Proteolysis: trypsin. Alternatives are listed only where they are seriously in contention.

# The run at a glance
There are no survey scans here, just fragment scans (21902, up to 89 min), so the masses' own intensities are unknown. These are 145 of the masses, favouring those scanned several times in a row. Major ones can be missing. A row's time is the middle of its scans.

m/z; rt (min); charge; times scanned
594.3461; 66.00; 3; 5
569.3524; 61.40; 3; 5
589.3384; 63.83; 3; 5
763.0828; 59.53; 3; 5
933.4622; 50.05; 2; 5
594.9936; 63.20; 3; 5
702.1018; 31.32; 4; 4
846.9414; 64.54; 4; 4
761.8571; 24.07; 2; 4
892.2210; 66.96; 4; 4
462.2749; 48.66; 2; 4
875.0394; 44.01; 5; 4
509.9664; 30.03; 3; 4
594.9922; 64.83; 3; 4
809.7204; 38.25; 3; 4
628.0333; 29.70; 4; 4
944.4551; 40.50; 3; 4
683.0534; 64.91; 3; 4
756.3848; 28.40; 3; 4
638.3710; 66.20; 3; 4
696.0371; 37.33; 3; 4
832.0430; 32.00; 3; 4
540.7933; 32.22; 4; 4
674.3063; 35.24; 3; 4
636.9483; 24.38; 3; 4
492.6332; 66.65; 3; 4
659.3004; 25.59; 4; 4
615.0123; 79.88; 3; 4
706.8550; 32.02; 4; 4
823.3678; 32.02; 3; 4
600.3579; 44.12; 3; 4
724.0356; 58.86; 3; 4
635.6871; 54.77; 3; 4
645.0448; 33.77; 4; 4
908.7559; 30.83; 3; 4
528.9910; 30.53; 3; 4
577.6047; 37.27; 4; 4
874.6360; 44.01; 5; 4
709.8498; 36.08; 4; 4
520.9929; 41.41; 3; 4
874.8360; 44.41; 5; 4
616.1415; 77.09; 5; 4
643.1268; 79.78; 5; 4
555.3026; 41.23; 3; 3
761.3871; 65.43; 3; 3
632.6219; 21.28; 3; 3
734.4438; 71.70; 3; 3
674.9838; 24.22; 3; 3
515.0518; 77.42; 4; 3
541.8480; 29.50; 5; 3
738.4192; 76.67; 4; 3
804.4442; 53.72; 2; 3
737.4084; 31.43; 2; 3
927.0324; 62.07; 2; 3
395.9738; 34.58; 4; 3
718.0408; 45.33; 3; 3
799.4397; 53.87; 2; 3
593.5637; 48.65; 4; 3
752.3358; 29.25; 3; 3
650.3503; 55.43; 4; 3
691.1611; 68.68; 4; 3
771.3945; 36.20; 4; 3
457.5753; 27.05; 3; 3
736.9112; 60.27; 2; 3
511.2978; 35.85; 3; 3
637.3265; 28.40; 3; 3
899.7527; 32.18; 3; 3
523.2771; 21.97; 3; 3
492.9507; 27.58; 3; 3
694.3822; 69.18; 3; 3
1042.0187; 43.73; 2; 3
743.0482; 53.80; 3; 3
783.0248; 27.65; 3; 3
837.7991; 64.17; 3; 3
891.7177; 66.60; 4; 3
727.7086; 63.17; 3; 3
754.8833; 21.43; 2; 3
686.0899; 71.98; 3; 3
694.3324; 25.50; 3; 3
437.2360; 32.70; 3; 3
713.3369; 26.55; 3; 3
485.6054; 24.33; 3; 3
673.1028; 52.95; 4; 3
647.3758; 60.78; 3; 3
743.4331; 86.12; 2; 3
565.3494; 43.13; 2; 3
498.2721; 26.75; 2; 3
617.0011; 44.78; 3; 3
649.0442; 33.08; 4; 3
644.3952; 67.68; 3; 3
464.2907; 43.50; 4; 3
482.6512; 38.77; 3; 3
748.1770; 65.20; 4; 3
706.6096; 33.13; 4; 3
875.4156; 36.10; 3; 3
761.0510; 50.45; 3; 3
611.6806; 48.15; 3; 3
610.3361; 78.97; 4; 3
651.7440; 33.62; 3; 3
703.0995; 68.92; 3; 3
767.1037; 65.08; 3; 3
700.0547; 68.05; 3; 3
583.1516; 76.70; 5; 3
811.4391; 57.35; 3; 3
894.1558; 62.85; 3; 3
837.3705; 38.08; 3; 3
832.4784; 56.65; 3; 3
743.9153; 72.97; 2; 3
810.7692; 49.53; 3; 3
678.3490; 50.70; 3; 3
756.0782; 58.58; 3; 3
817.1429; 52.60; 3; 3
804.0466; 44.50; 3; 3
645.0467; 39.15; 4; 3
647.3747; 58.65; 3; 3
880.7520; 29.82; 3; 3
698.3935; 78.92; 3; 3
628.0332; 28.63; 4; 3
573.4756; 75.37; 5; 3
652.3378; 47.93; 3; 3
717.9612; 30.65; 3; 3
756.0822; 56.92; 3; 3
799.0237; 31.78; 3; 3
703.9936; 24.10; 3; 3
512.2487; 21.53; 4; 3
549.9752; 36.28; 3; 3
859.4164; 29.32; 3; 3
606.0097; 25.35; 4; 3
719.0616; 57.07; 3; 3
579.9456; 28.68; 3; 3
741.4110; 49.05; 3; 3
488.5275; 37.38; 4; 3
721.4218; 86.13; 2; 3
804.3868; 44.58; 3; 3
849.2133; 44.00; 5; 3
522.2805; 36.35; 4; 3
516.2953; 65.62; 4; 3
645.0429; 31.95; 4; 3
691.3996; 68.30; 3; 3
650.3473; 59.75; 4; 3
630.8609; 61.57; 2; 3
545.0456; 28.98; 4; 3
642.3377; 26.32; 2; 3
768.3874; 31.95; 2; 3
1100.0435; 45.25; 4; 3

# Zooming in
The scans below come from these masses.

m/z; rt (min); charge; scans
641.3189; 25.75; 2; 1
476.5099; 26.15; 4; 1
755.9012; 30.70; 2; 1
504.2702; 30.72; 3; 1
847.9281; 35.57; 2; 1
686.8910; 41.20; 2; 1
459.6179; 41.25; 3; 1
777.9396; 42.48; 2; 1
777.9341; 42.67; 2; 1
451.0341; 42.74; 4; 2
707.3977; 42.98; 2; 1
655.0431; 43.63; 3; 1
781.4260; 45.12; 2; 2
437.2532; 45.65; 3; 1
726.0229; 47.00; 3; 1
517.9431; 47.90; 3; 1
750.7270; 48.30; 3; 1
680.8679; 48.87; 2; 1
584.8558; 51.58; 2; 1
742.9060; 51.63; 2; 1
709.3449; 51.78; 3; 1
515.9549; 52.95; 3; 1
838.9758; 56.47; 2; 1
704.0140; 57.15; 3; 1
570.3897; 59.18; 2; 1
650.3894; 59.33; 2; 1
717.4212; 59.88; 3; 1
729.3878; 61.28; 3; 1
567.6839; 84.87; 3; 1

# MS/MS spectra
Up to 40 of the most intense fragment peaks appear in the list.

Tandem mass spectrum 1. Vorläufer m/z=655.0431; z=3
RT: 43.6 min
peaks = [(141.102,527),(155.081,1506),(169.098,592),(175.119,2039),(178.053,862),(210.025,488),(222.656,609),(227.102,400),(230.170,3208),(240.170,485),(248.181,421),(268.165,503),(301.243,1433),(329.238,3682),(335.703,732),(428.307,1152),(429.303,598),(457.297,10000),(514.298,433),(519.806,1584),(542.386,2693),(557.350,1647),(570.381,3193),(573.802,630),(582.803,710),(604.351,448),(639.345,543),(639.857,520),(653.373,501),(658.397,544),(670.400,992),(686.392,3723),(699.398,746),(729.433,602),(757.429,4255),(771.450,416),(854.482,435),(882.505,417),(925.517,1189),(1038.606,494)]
Labelled peaks: 175.119 is y1 +R, 222.656 is y3++ +LR, 670.400 is y5 +PE, 335.703 is y5++, 771.450 is y6 +T, 1038.606 is y9 +PGI, 519.806 is y9++, 329.238 is b1 +(tmt)-V, 428.307 is b2 +V, 557.350 is b3 +E, 686.392 is b4 +E, 757.429 is b5 +A, 854.482 is b6 +P, 925.517 is b7 +A, 653.373 is y5-NH3, 301.243 is a1, 658.397 is a4, 729.433 is a5, 141.102 is int AP-CO, 155.081 is int PG, 169.098 is int AP, 227.102 is int PE, 268.165 is int PGI, 230.170 is tag ion
Candidates, best first:
* (tmt)-VVEEAPAPGITPELRR | near certain

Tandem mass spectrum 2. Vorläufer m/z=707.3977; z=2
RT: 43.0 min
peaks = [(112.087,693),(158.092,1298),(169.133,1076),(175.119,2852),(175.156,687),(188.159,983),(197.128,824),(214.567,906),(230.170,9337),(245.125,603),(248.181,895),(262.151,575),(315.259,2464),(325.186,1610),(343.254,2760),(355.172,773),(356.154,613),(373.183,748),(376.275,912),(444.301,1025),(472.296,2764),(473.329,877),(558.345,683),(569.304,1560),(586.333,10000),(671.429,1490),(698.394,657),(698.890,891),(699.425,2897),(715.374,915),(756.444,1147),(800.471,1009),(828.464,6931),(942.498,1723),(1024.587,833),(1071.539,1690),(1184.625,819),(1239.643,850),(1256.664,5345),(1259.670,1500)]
Labelled peaks: 175.119 is y1 +R, 262.151 is y2 +S, 715.374 is y6, 942.498 is y8 +NI, 1071.539 is y9 +E, 343.254 is b1 +(tmt)-L, 472.296 is b2 +E, 586.333 is b3 +N, 699.425 is b4 +I, 828.464 is b5 +E, 1024.587 is b7 +PV, 158.092 is y1-NH3, 245.125 is y2-NH3, 373.183 is y3-NH3, 315.259 is a1, 444.301 is a2, 558.345 is a3, 671.429 is a4, 800.471 is a5, 698.394 is precursor-H2O++, 698.890 is precursor-NH3++, 169.133 is int PV-CO, 197.128 is int PV, 325.186 is int PVQ, 112.087 is imm. R-NH3, 230.170 is tag ion
Candidates, best first:
* (tmt)-LENIEPVQSR | near certain

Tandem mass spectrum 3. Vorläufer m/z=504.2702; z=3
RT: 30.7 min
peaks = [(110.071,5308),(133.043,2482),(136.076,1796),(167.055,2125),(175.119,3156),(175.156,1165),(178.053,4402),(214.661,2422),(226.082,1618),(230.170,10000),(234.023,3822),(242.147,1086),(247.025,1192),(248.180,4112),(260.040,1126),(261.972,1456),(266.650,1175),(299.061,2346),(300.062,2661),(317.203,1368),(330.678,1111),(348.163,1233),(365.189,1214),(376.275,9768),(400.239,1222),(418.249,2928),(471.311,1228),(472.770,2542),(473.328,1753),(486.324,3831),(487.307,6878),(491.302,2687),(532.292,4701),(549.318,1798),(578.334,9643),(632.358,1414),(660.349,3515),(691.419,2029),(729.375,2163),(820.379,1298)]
Labelled peaks: 376.275 is y1 +K(tmt), 491.302 is y2 +D, 578.334 is y3 +S, 691.419 is y4 +L, 365.189 is y7+++ +NQC(cam), 317.203 is b1 +(tmt)-S, 418.249 is b2 +T, 532.292 is b3 +N, 660.349 is b4 +Q, 820.379 is b5 +C(cam), 400.239 is b2-H2O, 632.358 is a4, 133.043 is imm. C(cam), 230.170 is tag ion
Candidates, best first:
* (tmt)-STNQC(cam)LSDK(tmt) | near certain

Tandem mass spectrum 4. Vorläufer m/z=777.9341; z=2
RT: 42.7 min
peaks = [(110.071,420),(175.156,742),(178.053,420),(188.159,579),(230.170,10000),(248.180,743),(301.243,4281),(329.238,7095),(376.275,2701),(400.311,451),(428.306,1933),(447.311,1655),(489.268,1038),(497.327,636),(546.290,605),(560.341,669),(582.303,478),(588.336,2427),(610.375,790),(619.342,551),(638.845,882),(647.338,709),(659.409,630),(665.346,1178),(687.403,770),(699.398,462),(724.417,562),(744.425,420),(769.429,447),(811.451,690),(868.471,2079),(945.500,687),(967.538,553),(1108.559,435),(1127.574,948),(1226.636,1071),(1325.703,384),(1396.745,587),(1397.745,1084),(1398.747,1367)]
Labelled peaks: 376.275 is y1 +K(tmt), 447.311 is y2 +A, 610.375 is y3 +Y, 724.417 is y4 +N, 811.451 is y5 +S, 868.471 is y6 +G, 967.538 is y7 +V, 1127.574 is y8 +C(cam), 1226.636 is y9 +V, 329.238 is b1 +(tmt)-V, 428.306 is b2 +V, 588.336 is b3 +C(cam), 687.403 is b4 +V, 744.425 is b5 +G, 945.500 is b7 +SN, 1108.559 is b8 +Y, 301.243 is a1, 400.311 is a2, 560.341 is a3, 659.409 is a4, 769.429 is precursor-NH3++, 230.170 is tag ion
Candidates, best first:
* (tmt)-VVC(cam)VGSNYAK(tmt) | very likely

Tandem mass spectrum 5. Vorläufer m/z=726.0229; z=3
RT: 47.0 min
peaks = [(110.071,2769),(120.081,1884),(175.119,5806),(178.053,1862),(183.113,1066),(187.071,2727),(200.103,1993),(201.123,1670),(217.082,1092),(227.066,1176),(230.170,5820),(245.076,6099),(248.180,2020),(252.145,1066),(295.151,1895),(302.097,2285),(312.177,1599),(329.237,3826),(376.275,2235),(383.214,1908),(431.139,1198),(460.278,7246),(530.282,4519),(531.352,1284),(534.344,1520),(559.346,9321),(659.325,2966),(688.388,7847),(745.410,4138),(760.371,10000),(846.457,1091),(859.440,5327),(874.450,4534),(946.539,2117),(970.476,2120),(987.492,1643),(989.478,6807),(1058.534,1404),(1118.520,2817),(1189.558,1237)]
Labelled peaks: 175.119 is y1 +R, 312.177 is y2 +H, 383.214 is y3 +A, 530.282 is y4 +F, 659.325 is y5 +E, 760.371 is y6 +T, 859.440 is y7 +V, 987.492 is y8 +Q, 1058.534 is y9 +A, 329.237 is b1 +(tmt)-V, 460.278 is b2 +M, 559.346 is b3 +V, 688.388 is b4 +E, 745.410 is b5 +G, 874.450 is b6 +E, 989.478 is b7 +D, 1118.520 is b8 +E, 1189.558 is b9 +A, 295.151 is y2-NH3, 970.476 is y8-NH3, 531.352 is a3, 846.457 is a6, 183.113 is int VT-H2O, 187.071 is int EG, 200.103 is int AQ, 201.123 is int VT, 217.082 is int ED-CO, 227.066 is int ED-H2O, 245.076 is int ED, 302.097 is int GED, 431.139 is int EGED, 110.071 is imm. H, 120.081 is imm. F, 230.170 is tag ion
Candidates, best first:
* (tmt)-VMVEGEDEAQVTEFAHR | near certain

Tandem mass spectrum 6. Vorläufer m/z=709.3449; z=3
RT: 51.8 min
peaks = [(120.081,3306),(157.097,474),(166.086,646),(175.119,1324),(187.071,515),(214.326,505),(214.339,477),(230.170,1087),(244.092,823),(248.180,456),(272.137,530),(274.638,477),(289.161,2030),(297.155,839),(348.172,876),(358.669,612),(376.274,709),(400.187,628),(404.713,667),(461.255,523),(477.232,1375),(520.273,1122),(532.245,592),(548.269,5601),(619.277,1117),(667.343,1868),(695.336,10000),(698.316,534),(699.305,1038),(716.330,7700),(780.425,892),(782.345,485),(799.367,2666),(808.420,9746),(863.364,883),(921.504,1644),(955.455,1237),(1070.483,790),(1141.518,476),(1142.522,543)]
Labelled peaks: 175.119 is y1 +R, 289.161 is y2 +N, 532.245 is y4 +NE, 619.277 is y5 +S, 716.330 is y6 +P, 358.669 is y6++, 863.364 is y7 +M(ox), 477.232 is b2 +(tmt)-SC(cam), 548.269 is b3 +A, 695.336 is b4 +F, 808.420 is b5 +L, 921.504 is b6 +I, 272.137 is y2-NH3, 698.316 is y6-H2O, 699.305 is y6-NH3, 799.367 is y7-CH4SO, 955.455 is y9-CH4SO, 1070.483 is y10-CH4SO, 1141.518 is y11-CH4SO, 520.273 is a3, 667.343 is a4, 780.425 is a5, 157.097 is int GV, 187.071 is int AD, 244.092 is int NE, 120.081 is imm. F, 230.170 is tag ion, 1142.522 is y11-CH4SO iso1
Candidates, best first:
* (tmt)-SC(cam)AFLIADGVM(ox)PSNENR | near certain

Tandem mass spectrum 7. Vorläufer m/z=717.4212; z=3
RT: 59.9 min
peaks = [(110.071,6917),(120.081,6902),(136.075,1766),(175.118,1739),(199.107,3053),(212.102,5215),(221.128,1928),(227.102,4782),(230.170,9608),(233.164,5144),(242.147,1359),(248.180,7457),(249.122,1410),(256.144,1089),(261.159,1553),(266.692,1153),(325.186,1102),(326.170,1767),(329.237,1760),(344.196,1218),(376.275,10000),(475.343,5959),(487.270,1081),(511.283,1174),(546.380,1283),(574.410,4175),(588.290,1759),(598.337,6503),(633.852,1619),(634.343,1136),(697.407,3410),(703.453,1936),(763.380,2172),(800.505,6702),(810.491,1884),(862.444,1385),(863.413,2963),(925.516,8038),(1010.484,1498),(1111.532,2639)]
Labelled peaks: 376.275 is y1 +K(tmt), 475.343 is y2 +V, 574.410 is y3 +V, 703.453 is y4 +E, 800.505 is y5 +P, 329.237 is b1 +(tmt)-V, 598.337 is b4 +GPD, 697.407 is b5 +V, 810.491 is b6 +L, 925.516 is b7 +D, 325.186 is int PNL, 326.170 is int LDP, 230.170 is tag ion
Candidates, best first:
* (tmt)-VGPDVLDPNLTPEVVK(tmt) | near certain

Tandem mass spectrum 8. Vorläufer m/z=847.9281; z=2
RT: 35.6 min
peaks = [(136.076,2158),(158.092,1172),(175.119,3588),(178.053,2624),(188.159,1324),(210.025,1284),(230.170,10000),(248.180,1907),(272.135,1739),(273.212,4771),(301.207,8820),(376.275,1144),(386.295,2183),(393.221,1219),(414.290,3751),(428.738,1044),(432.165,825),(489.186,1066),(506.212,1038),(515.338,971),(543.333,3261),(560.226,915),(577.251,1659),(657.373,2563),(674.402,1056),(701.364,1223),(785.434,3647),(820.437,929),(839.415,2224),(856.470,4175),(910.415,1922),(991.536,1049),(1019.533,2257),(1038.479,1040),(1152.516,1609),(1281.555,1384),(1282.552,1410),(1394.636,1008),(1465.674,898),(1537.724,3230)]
Labelled peaks: 175.119 is y1 +R, 506.212 is y4 +GC(cam)N, 577.251 is y5 +A, 910.415 is y8 +AYV, 1038.479 is y9 +Q, 1152.516 is y10 +N, 1281.555 is y11 +E, 1394.636 is y12 +I, 301.207 is b1 +(tmt)-A, 414.290 is b2 +I, 543.333 is b3 +E, 657.373 is b4 +N, 785.434 is b5 +Q, 856.470 is b6 +A, 1019.533 is b7 +Y, 158.092 is y1-NH3, 272.135 is y2-NH3, 432.165 is y3-NH3, 489.186 is y4-NH3, 560.226 is y5-NH3, 273.212 is a1, 386.295 is a2, 515.338 is a3, 991.536 is a7, 839.415 is precursor-NH3++, 136.076 is imm. Y, 230.170 is tag ion, 1282.552 is y11 iso1
Candidates, best first:
* (tmt)-AIENQAYVAGC(cam)NR | near certain

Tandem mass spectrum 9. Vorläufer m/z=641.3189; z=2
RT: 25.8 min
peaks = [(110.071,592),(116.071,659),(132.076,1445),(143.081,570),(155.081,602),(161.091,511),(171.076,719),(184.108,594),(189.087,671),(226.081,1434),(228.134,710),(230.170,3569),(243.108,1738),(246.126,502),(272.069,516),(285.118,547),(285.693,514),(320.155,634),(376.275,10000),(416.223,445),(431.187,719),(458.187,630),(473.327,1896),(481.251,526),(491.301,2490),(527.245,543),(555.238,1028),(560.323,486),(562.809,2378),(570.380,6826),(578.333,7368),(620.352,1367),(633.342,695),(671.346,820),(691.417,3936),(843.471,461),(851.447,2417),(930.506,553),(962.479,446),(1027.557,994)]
Relative to scan 3, the neutral mass is about 229.17 Da lighter. Recurring here: scan 3's y1, y2, y3 and y4. Shifted by that mass: that scan's b2 to 189.087, b4 to 431.187.
Labelled peaks: 376.275 is y1 +K(tmt), 491.301 is y2 +D, 578.333 is y3 +S, 691.417 is y4 +L, 851.447 is y5 +C(cam), 189.087 is b2 +ST, 431.187 is b4 +NQ, 560.323 is y3-H2O, 962.479 is y6-NH3, 481.251 is y6-H2O++, 171.076 is b2-H2O, 285.118 is b3-H2O, 161.091 is a2, 243.108 is int NQ, 230.170 is tag ion
Candidates, best first:
* STNQC(cam)LSDK(tmt) | near certain

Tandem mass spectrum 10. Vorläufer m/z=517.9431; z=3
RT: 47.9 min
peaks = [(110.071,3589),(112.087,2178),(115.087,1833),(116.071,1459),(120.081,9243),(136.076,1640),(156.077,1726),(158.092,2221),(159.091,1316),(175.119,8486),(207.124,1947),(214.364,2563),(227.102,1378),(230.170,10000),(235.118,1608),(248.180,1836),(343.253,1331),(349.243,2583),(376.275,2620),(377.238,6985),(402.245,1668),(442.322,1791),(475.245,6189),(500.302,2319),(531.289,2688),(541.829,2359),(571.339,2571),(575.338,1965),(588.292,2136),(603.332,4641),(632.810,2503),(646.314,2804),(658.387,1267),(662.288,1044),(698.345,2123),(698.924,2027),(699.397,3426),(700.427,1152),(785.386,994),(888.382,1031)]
Labelled peaks: 175.119 is y1 +R, 402.245 is y3 +NI, 531.289 is y4 +E, 646.314 is y5 +D, 475.245 is y7++ +FR, 588.292 is y9++ +PE, 377.238 is b1 +(tmt)-F, 603.332 is b3 +PE, 632.810 is b8++, 158.092 is y1-NH3, 785.386 is y6-NH3, 349.243 is a1, 575.338 is a3, 227.102 is int PE, 112.087 is imm. R-NH3, 120.081 is imm. F, 230.170 is tag ion
Candidates, best first:
* (tmt)-FPEFRDENIR | near certain

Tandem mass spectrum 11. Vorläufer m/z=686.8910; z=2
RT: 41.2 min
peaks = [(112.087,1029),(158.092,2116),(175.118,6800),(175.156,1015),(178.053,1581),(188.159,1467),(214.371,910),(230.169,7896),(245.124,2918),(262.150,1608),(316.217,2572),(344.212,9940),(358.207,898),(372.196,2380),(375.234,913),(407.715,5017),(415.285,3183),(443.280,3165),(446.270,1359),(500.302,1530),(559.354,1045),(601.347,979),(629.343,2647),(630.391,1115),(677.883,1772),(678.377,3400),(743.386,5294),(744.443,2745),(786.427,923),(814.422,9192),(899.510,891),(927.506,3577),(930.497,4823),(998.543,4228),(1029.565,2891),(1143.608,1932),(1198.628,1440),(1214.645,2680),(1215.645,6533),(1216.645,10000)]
Labelled peaks: 175.118 is y1 +R, 262.150 is y2 +S, 375.234 is y3 +I, 446.270 is y4 +A, 559.354 is y5 +L, 630.391 is y6 +A, 930.497 is y9 +GEN, 1029.565 is y10 +V, 344.212 is b1 +(tmt)-N, 443.280 is b2 +V, 500.302 is b3 +G, 629.343 is b4 +E, 743.386 is b5 +N, 814.422 is b6 +A, 927.506 is b7 +L, 998.543 is b8 +A, 158.092 is y1-NH3, 245.124 is y2-NH3, 358.207 is y3-NH3, 316.217 is a1, 415.285 is a2, 601.347 is a4, 786.427 is a6, 899.510 is a7, 677.883 is precursor-H2O++, 678.377 is precursor-NH3++, 112.087 is imm. R-NH3, 230.169 is tag ion
Candidates, best first:
* (tmt)-NVGENALAISR | near certain

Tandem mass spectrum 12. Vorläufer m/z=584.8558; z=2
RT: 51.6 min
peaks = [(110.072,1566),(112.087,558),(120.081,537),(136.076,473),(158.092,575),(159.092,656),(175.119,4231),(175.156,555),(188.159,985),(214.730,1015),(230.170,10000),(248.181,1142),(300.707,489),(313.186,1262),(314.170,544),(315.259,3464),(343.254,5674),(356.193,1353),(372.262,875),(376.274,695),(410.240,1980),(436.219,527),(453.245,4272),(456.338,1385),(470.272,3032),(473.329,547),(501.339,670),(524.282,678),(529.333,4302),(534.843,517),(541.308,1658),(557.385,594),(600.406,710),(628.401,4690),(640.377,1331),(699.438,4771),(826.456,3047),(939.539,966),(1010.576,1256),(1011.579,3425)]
Labelled peaks: 175.119 is y1 +R, 470.272 is y4 +PPT, 541.308 is y5 +A, 640.377 is y6 +V, 826.456 is y7 +W, 343.254 is b1 +(tmt)-L, 529.333 is b2 +W, 628.401 is b3 +V, 699.438 is b4 +A, 158.092 is y1-NH3, 356.193 is y3-NH3, 453.245 is y4-NH3, 524.282 is y5-NH3, 315.259 is a1, 501.339 is a2, 600.406 is a3, 112.087 is imm. R-NH3, 159.092 is imm. W, 230.170 is tag ion
Candidates, best first:
* (tmt)-LWVAPPTR | near certain

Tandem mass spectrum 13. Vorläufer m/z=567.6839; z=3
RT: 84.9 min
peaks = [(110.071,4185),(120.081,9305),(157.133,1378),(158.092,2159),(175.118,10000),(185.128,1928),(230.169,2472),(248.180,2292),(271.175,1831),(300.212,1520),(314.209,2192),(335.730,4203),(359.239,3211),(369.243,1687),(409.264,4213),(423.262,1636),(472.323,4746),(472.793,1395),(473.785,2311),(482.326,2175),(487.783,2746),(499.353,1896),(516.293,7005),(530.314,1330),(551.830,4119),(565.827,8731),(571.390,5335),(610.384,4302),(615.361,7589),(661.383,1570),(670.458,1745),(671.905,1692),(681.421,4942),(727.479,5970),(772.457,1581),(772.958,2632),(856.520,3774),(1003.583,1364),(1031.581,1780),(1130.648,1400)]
Labelled peaks: 175.118 is y1 +R, 359.239 is y3 +AI, 472.323 is y4 +I, 571.390 is y5 +V, 670.458 is y6 +V, 335.730 is y6++, 727.479 is y7 +G, 856.520 is y8 +E, 1003.583 is y9 +F, 499.353 is b2 +(tmt)-RL, 314.209 is b3++ +Q, 423.262 is b5++ +AF, 487.783 is b6++ +E, 1031.581 is b7 +G, 516.293 is b7++, 1130.648 is b8 +V, 565.827 is b8++, 615.361 is b9++ +V, 671.905 is b10++ +I, 158.092 is y1-NH3, 271.175 is y2-NH3, 482.326 is b2-NH3, 610.384 is b3-NH3, 681.421 is b4-NH3, 157.133 is int IA-CO, 185.128 is int IA, 120.081 is imm. F, 230.169 is tag ion
Candidates, best first:
* (tmt)-RLQAFEGVVIAIR | near certain

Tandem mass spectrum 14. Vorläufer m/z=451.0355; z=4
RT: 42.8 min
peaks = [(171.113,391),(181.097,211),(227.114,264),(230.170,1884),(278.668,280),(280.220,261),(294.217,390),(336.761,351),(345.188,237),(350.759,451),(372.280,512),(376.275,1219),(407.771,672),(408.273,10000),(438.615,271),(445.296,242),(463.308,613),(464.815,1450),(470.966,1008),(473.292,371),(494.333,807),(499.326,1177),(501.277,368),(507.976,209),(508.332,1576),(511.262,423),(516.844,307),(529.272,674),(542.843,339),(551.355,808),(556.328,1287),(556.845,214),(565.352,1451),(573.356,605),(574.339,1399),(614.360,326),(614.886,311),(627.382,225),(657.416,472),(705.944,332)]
Labelled peaks: nothing assigned
Candidates, best first: no confident match

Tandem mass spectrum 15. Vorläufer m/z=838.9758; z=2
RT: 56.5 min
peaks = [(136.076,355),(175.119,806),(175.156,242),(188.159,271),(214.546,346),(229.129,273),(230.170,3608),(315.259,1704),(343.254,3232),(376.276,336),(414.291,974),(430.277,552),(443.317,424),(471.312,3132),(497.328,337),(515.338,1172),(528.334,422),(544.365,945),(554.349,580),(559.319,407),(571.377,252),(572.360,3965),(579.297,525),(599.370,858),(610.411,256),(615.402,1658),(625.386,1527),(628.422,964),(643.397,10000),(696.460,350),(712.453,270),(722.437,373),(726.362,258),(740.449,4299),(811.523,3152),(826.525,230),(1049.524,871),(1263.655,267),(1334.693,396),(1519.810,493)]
Labelled peaks: 175.119 is y1 +R, 430.277 is y4 +AIA, 559.319 is y5 +E, 1049.524 is y9, 1263.655 is y11 +TL, 1334.693 is y12 +A, 343.254 is b1 +(tmt)-L, 414.291 is b2 +A, 515.338 is b3 +T, 628.422 is b4 +L, 826.525 is b6 +PT, 229.129 is y2-NH3, 497.328 is b3-H2O, 610.411 is b4-H2O, 315.259 is a1, 136.076 is imm. Y, 230.170 is tag ion
Candidates, best first:
* (tmt)-LATLPTYEEAIAR | near certain

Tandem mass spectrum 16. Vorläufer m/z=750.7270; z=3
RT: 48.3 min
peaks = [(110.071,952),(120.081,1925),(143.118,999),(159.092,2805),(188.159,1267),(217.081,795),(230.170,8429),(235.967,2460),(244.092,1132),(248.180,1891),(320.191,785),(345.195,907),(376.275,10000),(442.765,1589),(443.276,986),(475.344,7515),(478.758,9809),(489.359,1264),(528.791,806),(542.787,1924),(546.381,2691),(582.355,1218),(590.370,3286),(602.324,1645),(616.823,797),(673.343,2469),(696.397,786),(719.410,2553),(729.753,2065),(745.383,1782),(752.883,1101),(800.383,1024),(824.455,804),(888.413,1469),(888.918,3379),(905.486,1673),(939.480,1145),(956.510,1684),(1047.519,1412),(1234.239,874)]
Labelled peaks: 376.275 is y1 +K(tmt), 475.344 is y2 +V, 590.370 is y3 +D, 719.410 is y4 +E, 905.486 is y5 +W, 443.276 is b3 +(tmt)-GGV, 956.510 is b8, 478.758 is b8++, 542.787 is b9++ +Q, 673.343 is b11++ +FN, 888.413 is b14++ +WED, 582.355 is b4-NH3, 320.191 is b5-NH3++, 696.397 is b6-NH3, 824.455 is b7-NH3, 939.480 is b8-NH3, 244.092 is int QD, 120.081 is imm. F, 159.092 is imm. W, 230.170 is tag ion
Candidates, best first:
* (tmt)-GGVRGGQDQFNWEDVK(tmt) | near certain

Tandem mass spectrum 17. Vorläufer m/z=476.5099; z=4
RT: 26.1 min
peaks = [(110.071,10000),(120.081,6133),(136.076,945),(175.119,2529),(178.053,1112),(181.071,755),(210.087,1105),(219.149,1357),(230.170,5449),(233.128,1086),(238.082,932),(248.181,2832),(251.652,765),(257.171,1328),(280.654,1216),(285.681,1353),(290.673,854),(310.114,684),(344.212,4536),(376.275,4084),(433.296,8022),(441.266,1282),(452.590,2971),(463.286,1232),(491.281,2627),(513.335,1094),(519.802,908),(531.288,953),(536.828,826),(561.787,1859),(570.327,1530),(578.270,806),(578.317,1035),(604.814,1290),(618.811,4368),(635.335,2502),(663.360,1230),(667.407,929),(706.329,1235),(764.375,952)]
Labelled peaks: 376.275 is y1 +K(tmt), 433.296 is y2 +G, 285.681 is y3++ +H, 667.407 is y4 +P, 519.802 is y7++ +TRN, 570.327 is y8++ +T, 663.360 is y10++ +GE, 344.212 is b1 +(tmt)-N, 491.281 is b2 +F, 578.317 is b3 +S, 635.335 is b4 +G, 764.375 is b5 +E, 561.787 is b8++ +TTR, 618.811 is b9++ +N, 463.286 is a2, 110.071 is imm. H, 120.081 is imm. F, 230.170 is tag ion
Candidates, best first:
* (tmt)-NFSGETTRNPHGK(tmt) | near certain

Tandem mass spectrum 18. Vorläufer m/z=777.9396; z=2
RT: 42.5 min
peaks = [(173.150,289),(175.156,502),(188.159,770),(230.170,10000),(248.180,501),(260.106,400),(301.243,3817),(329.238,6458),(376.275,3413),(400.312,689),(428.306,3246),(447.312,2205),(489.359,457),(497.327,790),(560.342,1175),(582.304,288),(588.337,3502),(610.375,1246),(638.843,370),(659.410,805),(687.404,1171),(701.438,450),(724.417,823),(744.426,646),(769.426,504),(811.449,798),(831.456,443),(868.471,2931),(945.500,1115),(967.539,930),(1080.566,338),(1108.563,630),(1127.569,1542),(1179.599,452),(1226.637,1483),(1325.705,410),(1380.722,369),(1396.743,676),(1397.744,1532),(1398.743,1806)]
The same precursor as scan 4 and at about the same time. The peaks in common include that scan's y2, y3, y4, y5, y6, y7, y8 and y9.
Labelled peaks: 376.275 is y1 +K(tmt), 447.312 is y2 +A, 610.375 is y3 +Y, 724.417 is y4 +N, 811.449 is y5 +S, 868.471 is y6 +G, 967.539 is y7 +V, 1127.569 is y8 +C(cam), 1226.637 is y9 +V, 329.238 is b1 +(tmt)-V, 428.306 is b2 +V, 588.337 is b3 +C(cam), 687.404 is b4 +V, 744.426 is b5 +G, 831.456 is b6 +S, 945.500 is b7 +N, 1108.563 is b8 +Y, 1179.599 is b9 +A, 301.243 is a1, 400.312 is a2, 560.342 is a3, 659.410 is a4, 1080.566 is a8, 769.426 is precursor-NH3++, 260.106 is int VC(cam), 230.170 is tag ion
Candidates, best first:
* (tmt)-VVC(cam)VGSNYAK(tmt) | near certain

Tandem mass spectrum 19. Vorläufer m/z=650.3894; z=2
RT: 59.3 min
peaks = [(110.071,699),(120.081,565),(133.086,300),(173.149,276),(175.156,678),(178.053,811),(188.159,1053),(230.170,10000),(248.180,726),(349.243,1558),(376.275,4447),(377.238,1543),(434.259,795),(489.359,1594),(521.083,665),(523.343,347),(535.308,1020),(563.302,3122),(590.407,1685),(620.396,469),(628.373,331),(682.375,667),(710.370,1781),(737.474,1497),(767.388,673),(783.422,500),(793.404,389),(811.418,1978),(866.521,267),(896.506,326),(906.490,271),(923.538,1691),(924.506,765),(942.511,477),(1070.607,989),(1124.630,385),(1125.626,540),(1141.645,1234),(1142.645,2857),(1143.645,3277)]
Labelled peaks: 376.275 is y1 +K(tmt), 489.359 is y2 +L, 590.407 is y3 +T, 737.474 is y4 +F, 866.521 is y5 +E, 923.538 is y6 +G, 377.238 is b1 +(tmt)-F, 434.259 is b2 +G, 563.302 is b3 +E, 710.370 is b4 +F, 811.418 is b5 +T, 924.506 is b6 +L, 793.404 is b5-H2O, 906.490 is b6-H2O, 349.243 is a1, 535.308 is a3, 682.375 is a4, 783.422 is a5, 896.506 is a6, 120.081 is imm. F, 230.170 is tag ion
Candidates, best first:
* (tmt)-FGEFTLK(tmt) | near certain

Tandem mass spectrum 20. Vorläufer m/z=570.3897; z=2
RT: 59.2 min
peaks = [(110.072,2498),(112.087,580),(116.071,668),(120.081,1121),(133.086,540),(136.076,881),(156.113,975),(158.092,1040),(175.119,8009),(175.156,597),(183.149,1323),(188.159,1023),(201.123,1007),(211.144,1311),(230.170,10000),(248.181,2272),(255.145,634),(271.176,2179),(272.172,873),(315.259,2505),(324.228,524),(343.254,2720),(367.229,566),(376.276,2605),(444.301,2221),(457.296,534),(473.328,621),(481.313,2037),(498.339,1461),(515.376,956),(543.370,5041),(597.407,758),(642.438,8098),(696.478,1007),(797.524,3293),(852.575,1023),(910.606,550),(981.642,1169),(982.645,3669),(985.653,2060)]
Labelled peaks: 175.119 is y1 +R, 498.339 is y4 +PIL, 597.407 is y5 +V, 696.478 is y6 +V, 797.524 is y7 +T, 343.254 is b1 +(tmt)-I, 444.301 is b2 +T, 543.370 is b3 +V, 642.438 is b4 +V, 852.575 is b6 +PI, 158.092 is y1-NH3, 271.176 is y2-NH3, 481.313 is y4-NH3, 315.259 is a1, 515.376 is a3, 183.149 is int PI-CO, 201.123 is int TV, 211.144 is int PI, 324.228 is int PIL, 112.087 is imm. R-NH3, 230.170 is tag ion
Candidates, best first:
* (tmt)-ITVVPILR | near certain

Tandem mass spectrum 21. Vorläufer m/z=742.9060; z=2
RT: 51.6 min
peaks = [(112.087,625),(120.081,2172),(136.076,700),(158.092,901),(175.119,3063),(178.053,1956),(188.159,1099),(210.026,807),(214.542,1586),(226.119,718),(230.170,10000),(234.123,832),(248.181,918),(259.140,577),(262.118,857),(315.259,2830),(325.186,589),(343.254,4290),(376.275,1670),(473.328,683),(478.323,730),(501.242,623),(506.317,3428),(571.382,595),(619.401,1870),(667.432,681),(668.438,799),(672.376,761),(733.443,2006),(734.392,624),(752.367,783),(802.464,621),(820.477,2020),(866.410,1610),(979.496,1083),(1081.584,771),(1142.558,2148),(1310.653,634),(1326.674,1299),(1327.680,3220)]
Labelled peaks: 175.119 is y1 +R, 752.367 is y6, 866.410 is y7 +N, 979.496 is y8 +L, 1142.558 is y9 +Y, 343.254 is b1 +(tmt)-L, 506.317 is b2 +Y, 619.401 is b3 +L, 733.443 is b4 +N, 820.477 is b5 +S, 1081.584 is b7 +FN, 158.092 is y1-NH3, 259.140 is y2-NH3, 501.242 is y4-NH3, 802.464 is b5-H2O, 315.259 is a1, 478.323 is a2, 734.392 is precursor-NH3++, 234.123 is int FN-CO, 262.118 is int FN, 112.087 is imm. R-NH3, 120.081 is imm. F, 136.076 is imm. Y, 230.170 is tag ion
Candidates, best first:
* (tmt)-LYLNSFNQTR | near certain

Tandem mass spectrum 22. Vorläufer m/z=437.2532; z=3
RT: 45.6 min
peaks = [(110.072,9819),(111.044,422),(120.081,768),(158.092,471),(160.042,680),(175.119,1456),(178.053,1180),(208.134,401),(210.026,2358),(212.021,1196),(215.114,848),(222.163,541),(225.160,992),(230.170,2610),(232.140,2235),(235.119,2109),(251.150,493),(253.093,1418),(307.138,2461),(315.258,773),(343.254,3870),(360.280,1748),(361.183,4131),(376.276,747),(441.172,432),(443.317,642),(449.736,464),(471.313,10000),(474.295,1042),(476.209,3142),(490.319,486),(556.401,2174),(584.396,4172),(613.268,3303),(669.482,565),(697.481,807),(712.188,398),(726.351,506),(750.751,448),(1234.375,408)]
Labelled peaks: 175.119 is y1 +R, 232.140 is y2 +G, 361.183 is y3 +E, 476.209 is y4 +D, 613.268 is y5 +H, 307.138 is y5++, 726.351 is y6 +L, 343.254 is b1 +(tmt)-L, 471.313 is b2 +Q, 584.396 is b3 +L, 697.481 is b4 +L, 158.092 is y1-NH3, 215.114 is y2-NH3, 315.258 is a1, 443.317 is a2, 556.401 is a3, 669.482 is a4, 251.150 is int LH, 253.093 is int HD, 110.072 is imm. H, 230.170 is tag ion
Candidates, best first:
* (tmt)-LQLLHDEGR | near certain

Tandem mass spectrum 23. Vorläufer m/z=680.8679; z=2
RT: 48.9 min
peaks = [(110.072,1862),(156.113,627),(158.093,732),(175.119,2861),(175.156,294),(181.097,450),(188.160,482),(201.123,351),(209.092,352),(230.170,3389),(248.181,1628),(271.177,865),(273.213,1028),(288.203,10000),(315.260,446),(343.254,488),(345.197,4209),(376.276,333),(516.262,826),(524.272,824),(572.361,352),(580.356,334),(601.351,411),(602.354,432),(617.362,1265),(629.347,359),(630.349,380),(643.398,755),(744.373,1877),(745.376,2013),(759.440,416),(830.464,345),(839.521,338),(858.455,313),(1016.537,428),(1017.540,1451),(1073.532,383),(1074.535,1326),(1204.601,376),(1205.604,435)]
Labelled peaks: 175.119 is y1 +R, 288.203 is y2 +L, 617.362 is y5 +LTD, 1016.537 is y9, 345.197 is b1 +(tmt)-N(deam), 516.262 is b3 +GN, 629.347 is b4 +I, 744.373 is b5 +D, 1073.532 is b8 +LTD, 158.093 is y1-NH3, 271.177 is y2-NH3, 601.351 is a4, 230.170 is tag ion
Candidates, best first:
* (tmt)-N(deam)GNIDLTDLR | near certain

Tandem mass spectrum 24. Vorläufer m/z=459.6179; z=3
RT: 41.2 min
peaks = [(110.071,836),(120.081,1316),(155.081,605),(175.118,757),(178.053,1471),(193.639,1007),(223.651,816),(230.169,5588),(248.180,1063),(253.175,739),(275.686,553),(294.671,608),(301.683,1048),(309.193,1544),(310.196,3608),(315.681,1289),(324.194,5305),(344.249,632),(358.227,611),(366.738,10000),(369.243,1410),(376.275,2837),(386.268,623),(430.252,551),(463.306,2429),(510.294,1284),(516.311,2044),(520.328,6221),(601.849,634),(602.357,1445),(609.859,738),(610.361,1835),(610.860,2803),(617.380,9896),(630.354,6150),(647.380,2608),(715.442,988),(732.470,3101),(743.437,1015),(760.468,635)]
Labelled peaks: 376.275 is y1 +K(tmt), 463.306 is y2 +S, 520.328 is y3 +G, 617.380 is y4 +P, 309.193 is y4++, 386.268 is b1 +(tmt)-R, 193.639 is b1++, 647.380 is b3 +FN, 324.194 is b3++, 760.468 is b4 +I, 516.311 is b2-NH3, 630.354 is b3-NH3, 315.681 is b3-NH3++, 743.437 is b4-NH3, 732.470 is a4, 155.081 is int PG, 120.081 is imm. F, 230.169 is tag ion
Candidates, best first:
* (tmt)-RFNIPGSK(tmt) | near certain

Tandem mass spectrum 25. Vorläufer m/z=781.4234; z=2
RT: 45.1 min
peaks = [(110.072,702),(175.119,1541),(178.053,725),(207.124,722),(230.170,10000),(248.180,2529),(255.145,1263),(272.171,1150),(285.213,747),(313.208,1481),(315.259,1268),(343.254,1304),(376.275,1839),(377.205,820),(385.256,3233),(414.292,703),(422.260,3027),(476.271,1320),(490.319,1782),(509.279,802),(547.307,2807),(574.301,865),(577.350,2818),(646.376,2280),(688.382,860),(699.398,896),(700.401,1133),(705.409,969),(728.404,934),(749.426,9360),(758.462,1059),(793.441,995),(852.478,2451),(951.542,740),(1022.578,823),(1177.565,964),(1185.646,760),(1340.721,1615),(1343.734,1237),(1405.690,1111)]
Labelled peaks: 376.275 is y1 +K(tmt), 490.319 is y3 +GG, 577.350 is y4 +S, 705.409 is y5 +Q, 852.478 is y6 +F, 951.542 is y7 +V, 1022.578 is y8 +A, 1185.646 is y9 +Y, 377.205 is b1 +(tmt)-M(ox), 688.382 is y5-NH3, 476.271 is b2-CH4SO, 547.307 is b3-CH4SO, 646.376 is b4-CH4SO, 793.441 is b5-CH4SO, 749.426 is precursor-CH4SO++, 230.170 is tag ion
Candidates, best first:
* (tmt)-M(ox)YAVFQSGGK(tmt) | near certain

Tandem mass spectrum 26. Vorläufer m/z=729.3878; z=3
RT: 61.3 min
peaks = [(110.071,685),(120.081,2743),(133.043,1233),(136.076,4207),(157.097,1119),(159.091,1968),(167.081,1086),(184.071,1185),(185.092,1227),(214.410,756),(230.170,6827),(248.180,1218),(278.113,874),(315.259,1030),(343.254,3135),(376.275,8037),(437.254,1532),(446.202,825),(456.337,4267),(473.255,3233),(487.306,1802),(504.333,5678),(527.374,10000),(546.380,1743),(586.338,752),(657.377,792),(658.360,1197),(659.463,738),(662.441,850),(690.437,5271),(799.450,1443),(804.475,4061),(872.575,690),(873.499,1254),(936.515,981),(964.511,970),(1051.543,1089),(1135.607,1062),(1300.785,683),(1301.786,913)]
Labelled peaks: 376.275 is y1 +K(tmt), 504.333 is y2 +Q, 1135.607 is y7, 343.254 is b1 +(tmt)-L, 456.337 is b2 +L, 527.374 is b3 +A, 690.437 is b4 +Y, 804.475 is b5 +N, 964.511 is b6 +C(cam), 1051.543 is b7 +S, 487.306 is y2-NH3, 315.259 is a1, 662.441 is a4, 936.515 is a6, 157.097 is int SP-CO, 167.081 is int SP-H2O, 185.092 is int SP, 278.113 is int YN, 446.202 is int PSFN, 120.081 is imm. F, 133.043 is imm. C(cam), 136.076 is imm. Y, 159.091 is imm. W, 230.170 is tag ion
Candidates, best first:
* (tmt)-LLAYNC(cam)SPSFNWQK(tmt) | near certain
Likely also present: (tmt)-AGDIAAAIGLK(tmt)/2 at m/z 729.46, with 473.255 is b3, 546.380 is y3, 586.338 is b4, 657.377 is b5, 659.463 is y4, 799.450 is b7, 872.575 is y7

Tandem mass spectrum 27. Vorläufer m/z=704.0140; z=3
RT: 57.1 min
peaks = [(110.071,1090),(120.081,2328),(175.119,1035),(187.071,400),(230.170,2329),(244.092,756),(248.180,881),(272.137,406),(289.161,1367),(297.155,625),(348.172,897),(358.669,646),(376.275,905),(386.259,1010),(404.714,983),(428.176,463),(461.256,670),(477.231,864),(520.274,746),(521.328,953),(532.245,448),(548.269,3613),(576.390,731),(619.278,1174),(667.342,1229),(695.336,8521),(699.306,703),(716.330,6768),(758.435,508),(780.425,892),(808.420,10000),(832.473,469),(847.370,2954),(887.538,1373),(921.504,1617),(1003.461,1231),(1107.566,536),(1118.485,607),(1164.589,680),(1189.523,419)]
Relative to scan 6, this peptide measures about 15.99 Da lighter. The peaks in common include that scan's b5, b6, y1, y2, y4, y5, y6 and y6++. Moved by the same mass: scan 6's y7 to 847.370.
Labelled peaks: 175.119 is y1 +R, 289.161 is y2 +N, 532.245 is y4 +NE, 619.278 is y5 +S, 716.330 is y6 +P, 358.669 is y6++, 847.370 is y7 +M, 1003.461 is y9 +GV, 1118.485 is y10 +D, 1189.523 is y11 +A, 477.231 is b2 +(tmt)-SC(cam), 548.269 is b3 +A, 695.336 is b4 +F, 808.420 is b5 +L, 921.504 is b6 +I, 1107.566 is b8 +AD, 1164.589 is b9 +G, 272.137 is y2-NH3, 699.306 is y6-NH3, 520.274 is a3, 667.342 is a4, 780.425 is a5, 187.071 is int AD, 244.092 is int NE, 428.176 is int PSNE, 120.081 is imm. F, 230.170 is tag ion
Candidates, best first:
* (tmt)-SC(cam)AFLIADGVMPSNENR | near certain

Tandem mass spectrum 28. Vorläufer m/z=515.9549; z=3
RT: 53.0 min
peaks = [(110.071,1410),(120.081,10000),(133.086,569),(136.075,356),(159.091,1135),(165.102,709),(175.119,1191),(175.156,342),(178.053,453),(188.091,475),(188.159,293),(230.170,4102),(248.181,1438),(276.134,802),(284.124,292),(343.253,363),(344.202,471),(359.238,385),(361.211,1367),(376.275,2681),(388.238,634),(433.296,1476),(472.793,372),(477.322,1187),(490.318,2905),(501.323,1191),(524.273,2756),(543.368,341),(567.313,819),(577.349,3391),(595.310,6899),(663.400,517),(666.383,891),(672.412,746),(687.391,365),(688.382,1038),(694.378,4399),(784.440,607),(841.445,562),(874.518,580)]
Relative to scan 25, this peptide measures about 15.99 Da lighter. Shared peaks include scan 25's y1, y3 and y4. Shifted by that mass: scan 25's b1 to 361.211.
Labelled peaks: 376.275 is y1 +K(tmt), 433.296 is y2 +G, 490.318 is y3 +G, 577.349 is y4 +S, 361.211 is b1 +(tmt)-M, 524.273 is b2 +Y, 595.310 is b3 +A, 694.378 is b4 +V, 841.445 is b5 +F, 687.391 is y5-H2O, 688.382 is y5-NH3, 344.202 is y5-H2O++, 567.313 is a3, 666.383 is a4, 276.134 is int FQ, 120.081 is imm. F, 136.075 is imm. Y, 230.170 is tag ion
Candidates, best first:
* (tmt)-MYAVFQSGGK(tmt) | near certain

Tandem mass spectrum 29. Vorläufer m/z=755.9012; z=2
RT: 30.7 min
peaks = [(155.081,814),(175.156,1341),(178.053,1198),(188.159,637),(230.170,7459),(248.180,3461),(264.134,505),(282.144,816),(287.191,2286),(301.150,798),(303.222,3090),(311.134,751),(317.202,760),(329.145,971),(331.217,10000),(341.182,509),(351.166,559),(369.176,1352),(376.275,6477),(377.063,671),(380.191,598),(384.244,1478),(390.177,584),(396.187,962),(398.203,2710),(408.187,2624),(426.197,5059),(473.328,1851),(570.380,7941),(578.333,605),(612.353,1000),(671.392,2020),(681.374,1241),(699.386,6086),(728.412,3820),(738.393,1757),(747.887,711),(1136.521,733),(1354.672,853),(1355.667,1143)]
The same neutral mass as scan 3, in a different charge state and at about the same time. The peaks in common include scan 3's b1, y1 and y3.
Labelled peaks: 376.275 is y1 +K(tmt), 578.333 is y3 +SD, 317.202 is b1 +(tmt)-S, 230.170 is tag ion
Candidates, best first:
* (tmt)-STNQC(cam)LSDK(tmt) | very likely

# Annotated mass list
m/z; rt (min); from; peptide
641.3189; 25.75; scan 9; STNQC(cam)LSDK(tmt)
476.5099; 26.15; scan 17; (tmt)-NFSGETTRNPHGK(tmt)
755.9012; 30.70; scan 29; (tmt)-STNQC(cam)LSDK(tmt)
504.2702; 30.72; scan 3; (tmt)-STNQC(cam)LSDK(tmt)
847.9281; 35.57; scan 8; (tmt)-AIENQAYVAGC(cam)NR
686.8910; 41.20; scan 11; (tmt)-NVGENALAISR
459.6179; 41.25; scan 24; (tmt)-RFNIPGSK(tmt)
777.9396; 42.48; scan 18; (tmt)-VVC(cam)VGSNYAK(tmt)
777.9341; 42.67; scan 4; (tmt)-VVC(cam)VGSNYAK(tmt)
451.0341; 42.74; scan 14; unassigned
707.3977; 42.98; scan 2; (tmt)-LENIEPVQSR
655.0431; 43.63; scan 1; (tmt)-VVEEAPAPGITPELRR
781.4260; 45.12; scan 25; (tmt)-M(ox)YAVFQSGGK(tmt)
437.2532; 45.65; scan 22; (tmt)-LQLLHDEGR
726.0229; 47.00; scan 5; (tmt)-VMVEGEDEAQVTEFAHR
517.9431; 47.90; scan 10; (tmt)-FPEFRDENIR
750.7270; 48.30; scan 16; (tmt)-GGVRGGQDQFNWEDVK(tmt)
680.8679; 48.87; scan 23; (tmt)-N(deam)GNIDLTDLR
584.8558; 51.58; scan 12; (tmt)-LWVAPPTR
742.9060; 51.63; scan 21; (tmt)-LYLNSFNQTR
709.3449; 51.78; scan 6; (tmt)-SC(cam)AFLIADGVM(ox)PSNENR
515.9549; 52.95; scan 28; (tmt)-MYAVFQSGGK(tmt)
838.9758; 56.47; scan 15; (tmt)-LATLPTYEEAIAR
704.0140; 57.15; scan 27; (tmt)-SC(cam)AFLIADGVMPSNENR
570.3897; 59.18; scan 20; (tmt)-ITVVPILR
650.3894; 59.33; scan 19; (tmt)-FGEFTLK(tmt)
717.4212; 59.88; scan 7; (tmt)-VGPDVLDPNLTPEVVK(tmt)
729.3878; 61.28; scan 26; (tmt)-LLAYNC(cam)SPSFNWQK(tmt)
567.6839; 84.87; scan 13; (tmt)-RLQAFEGVVIAIR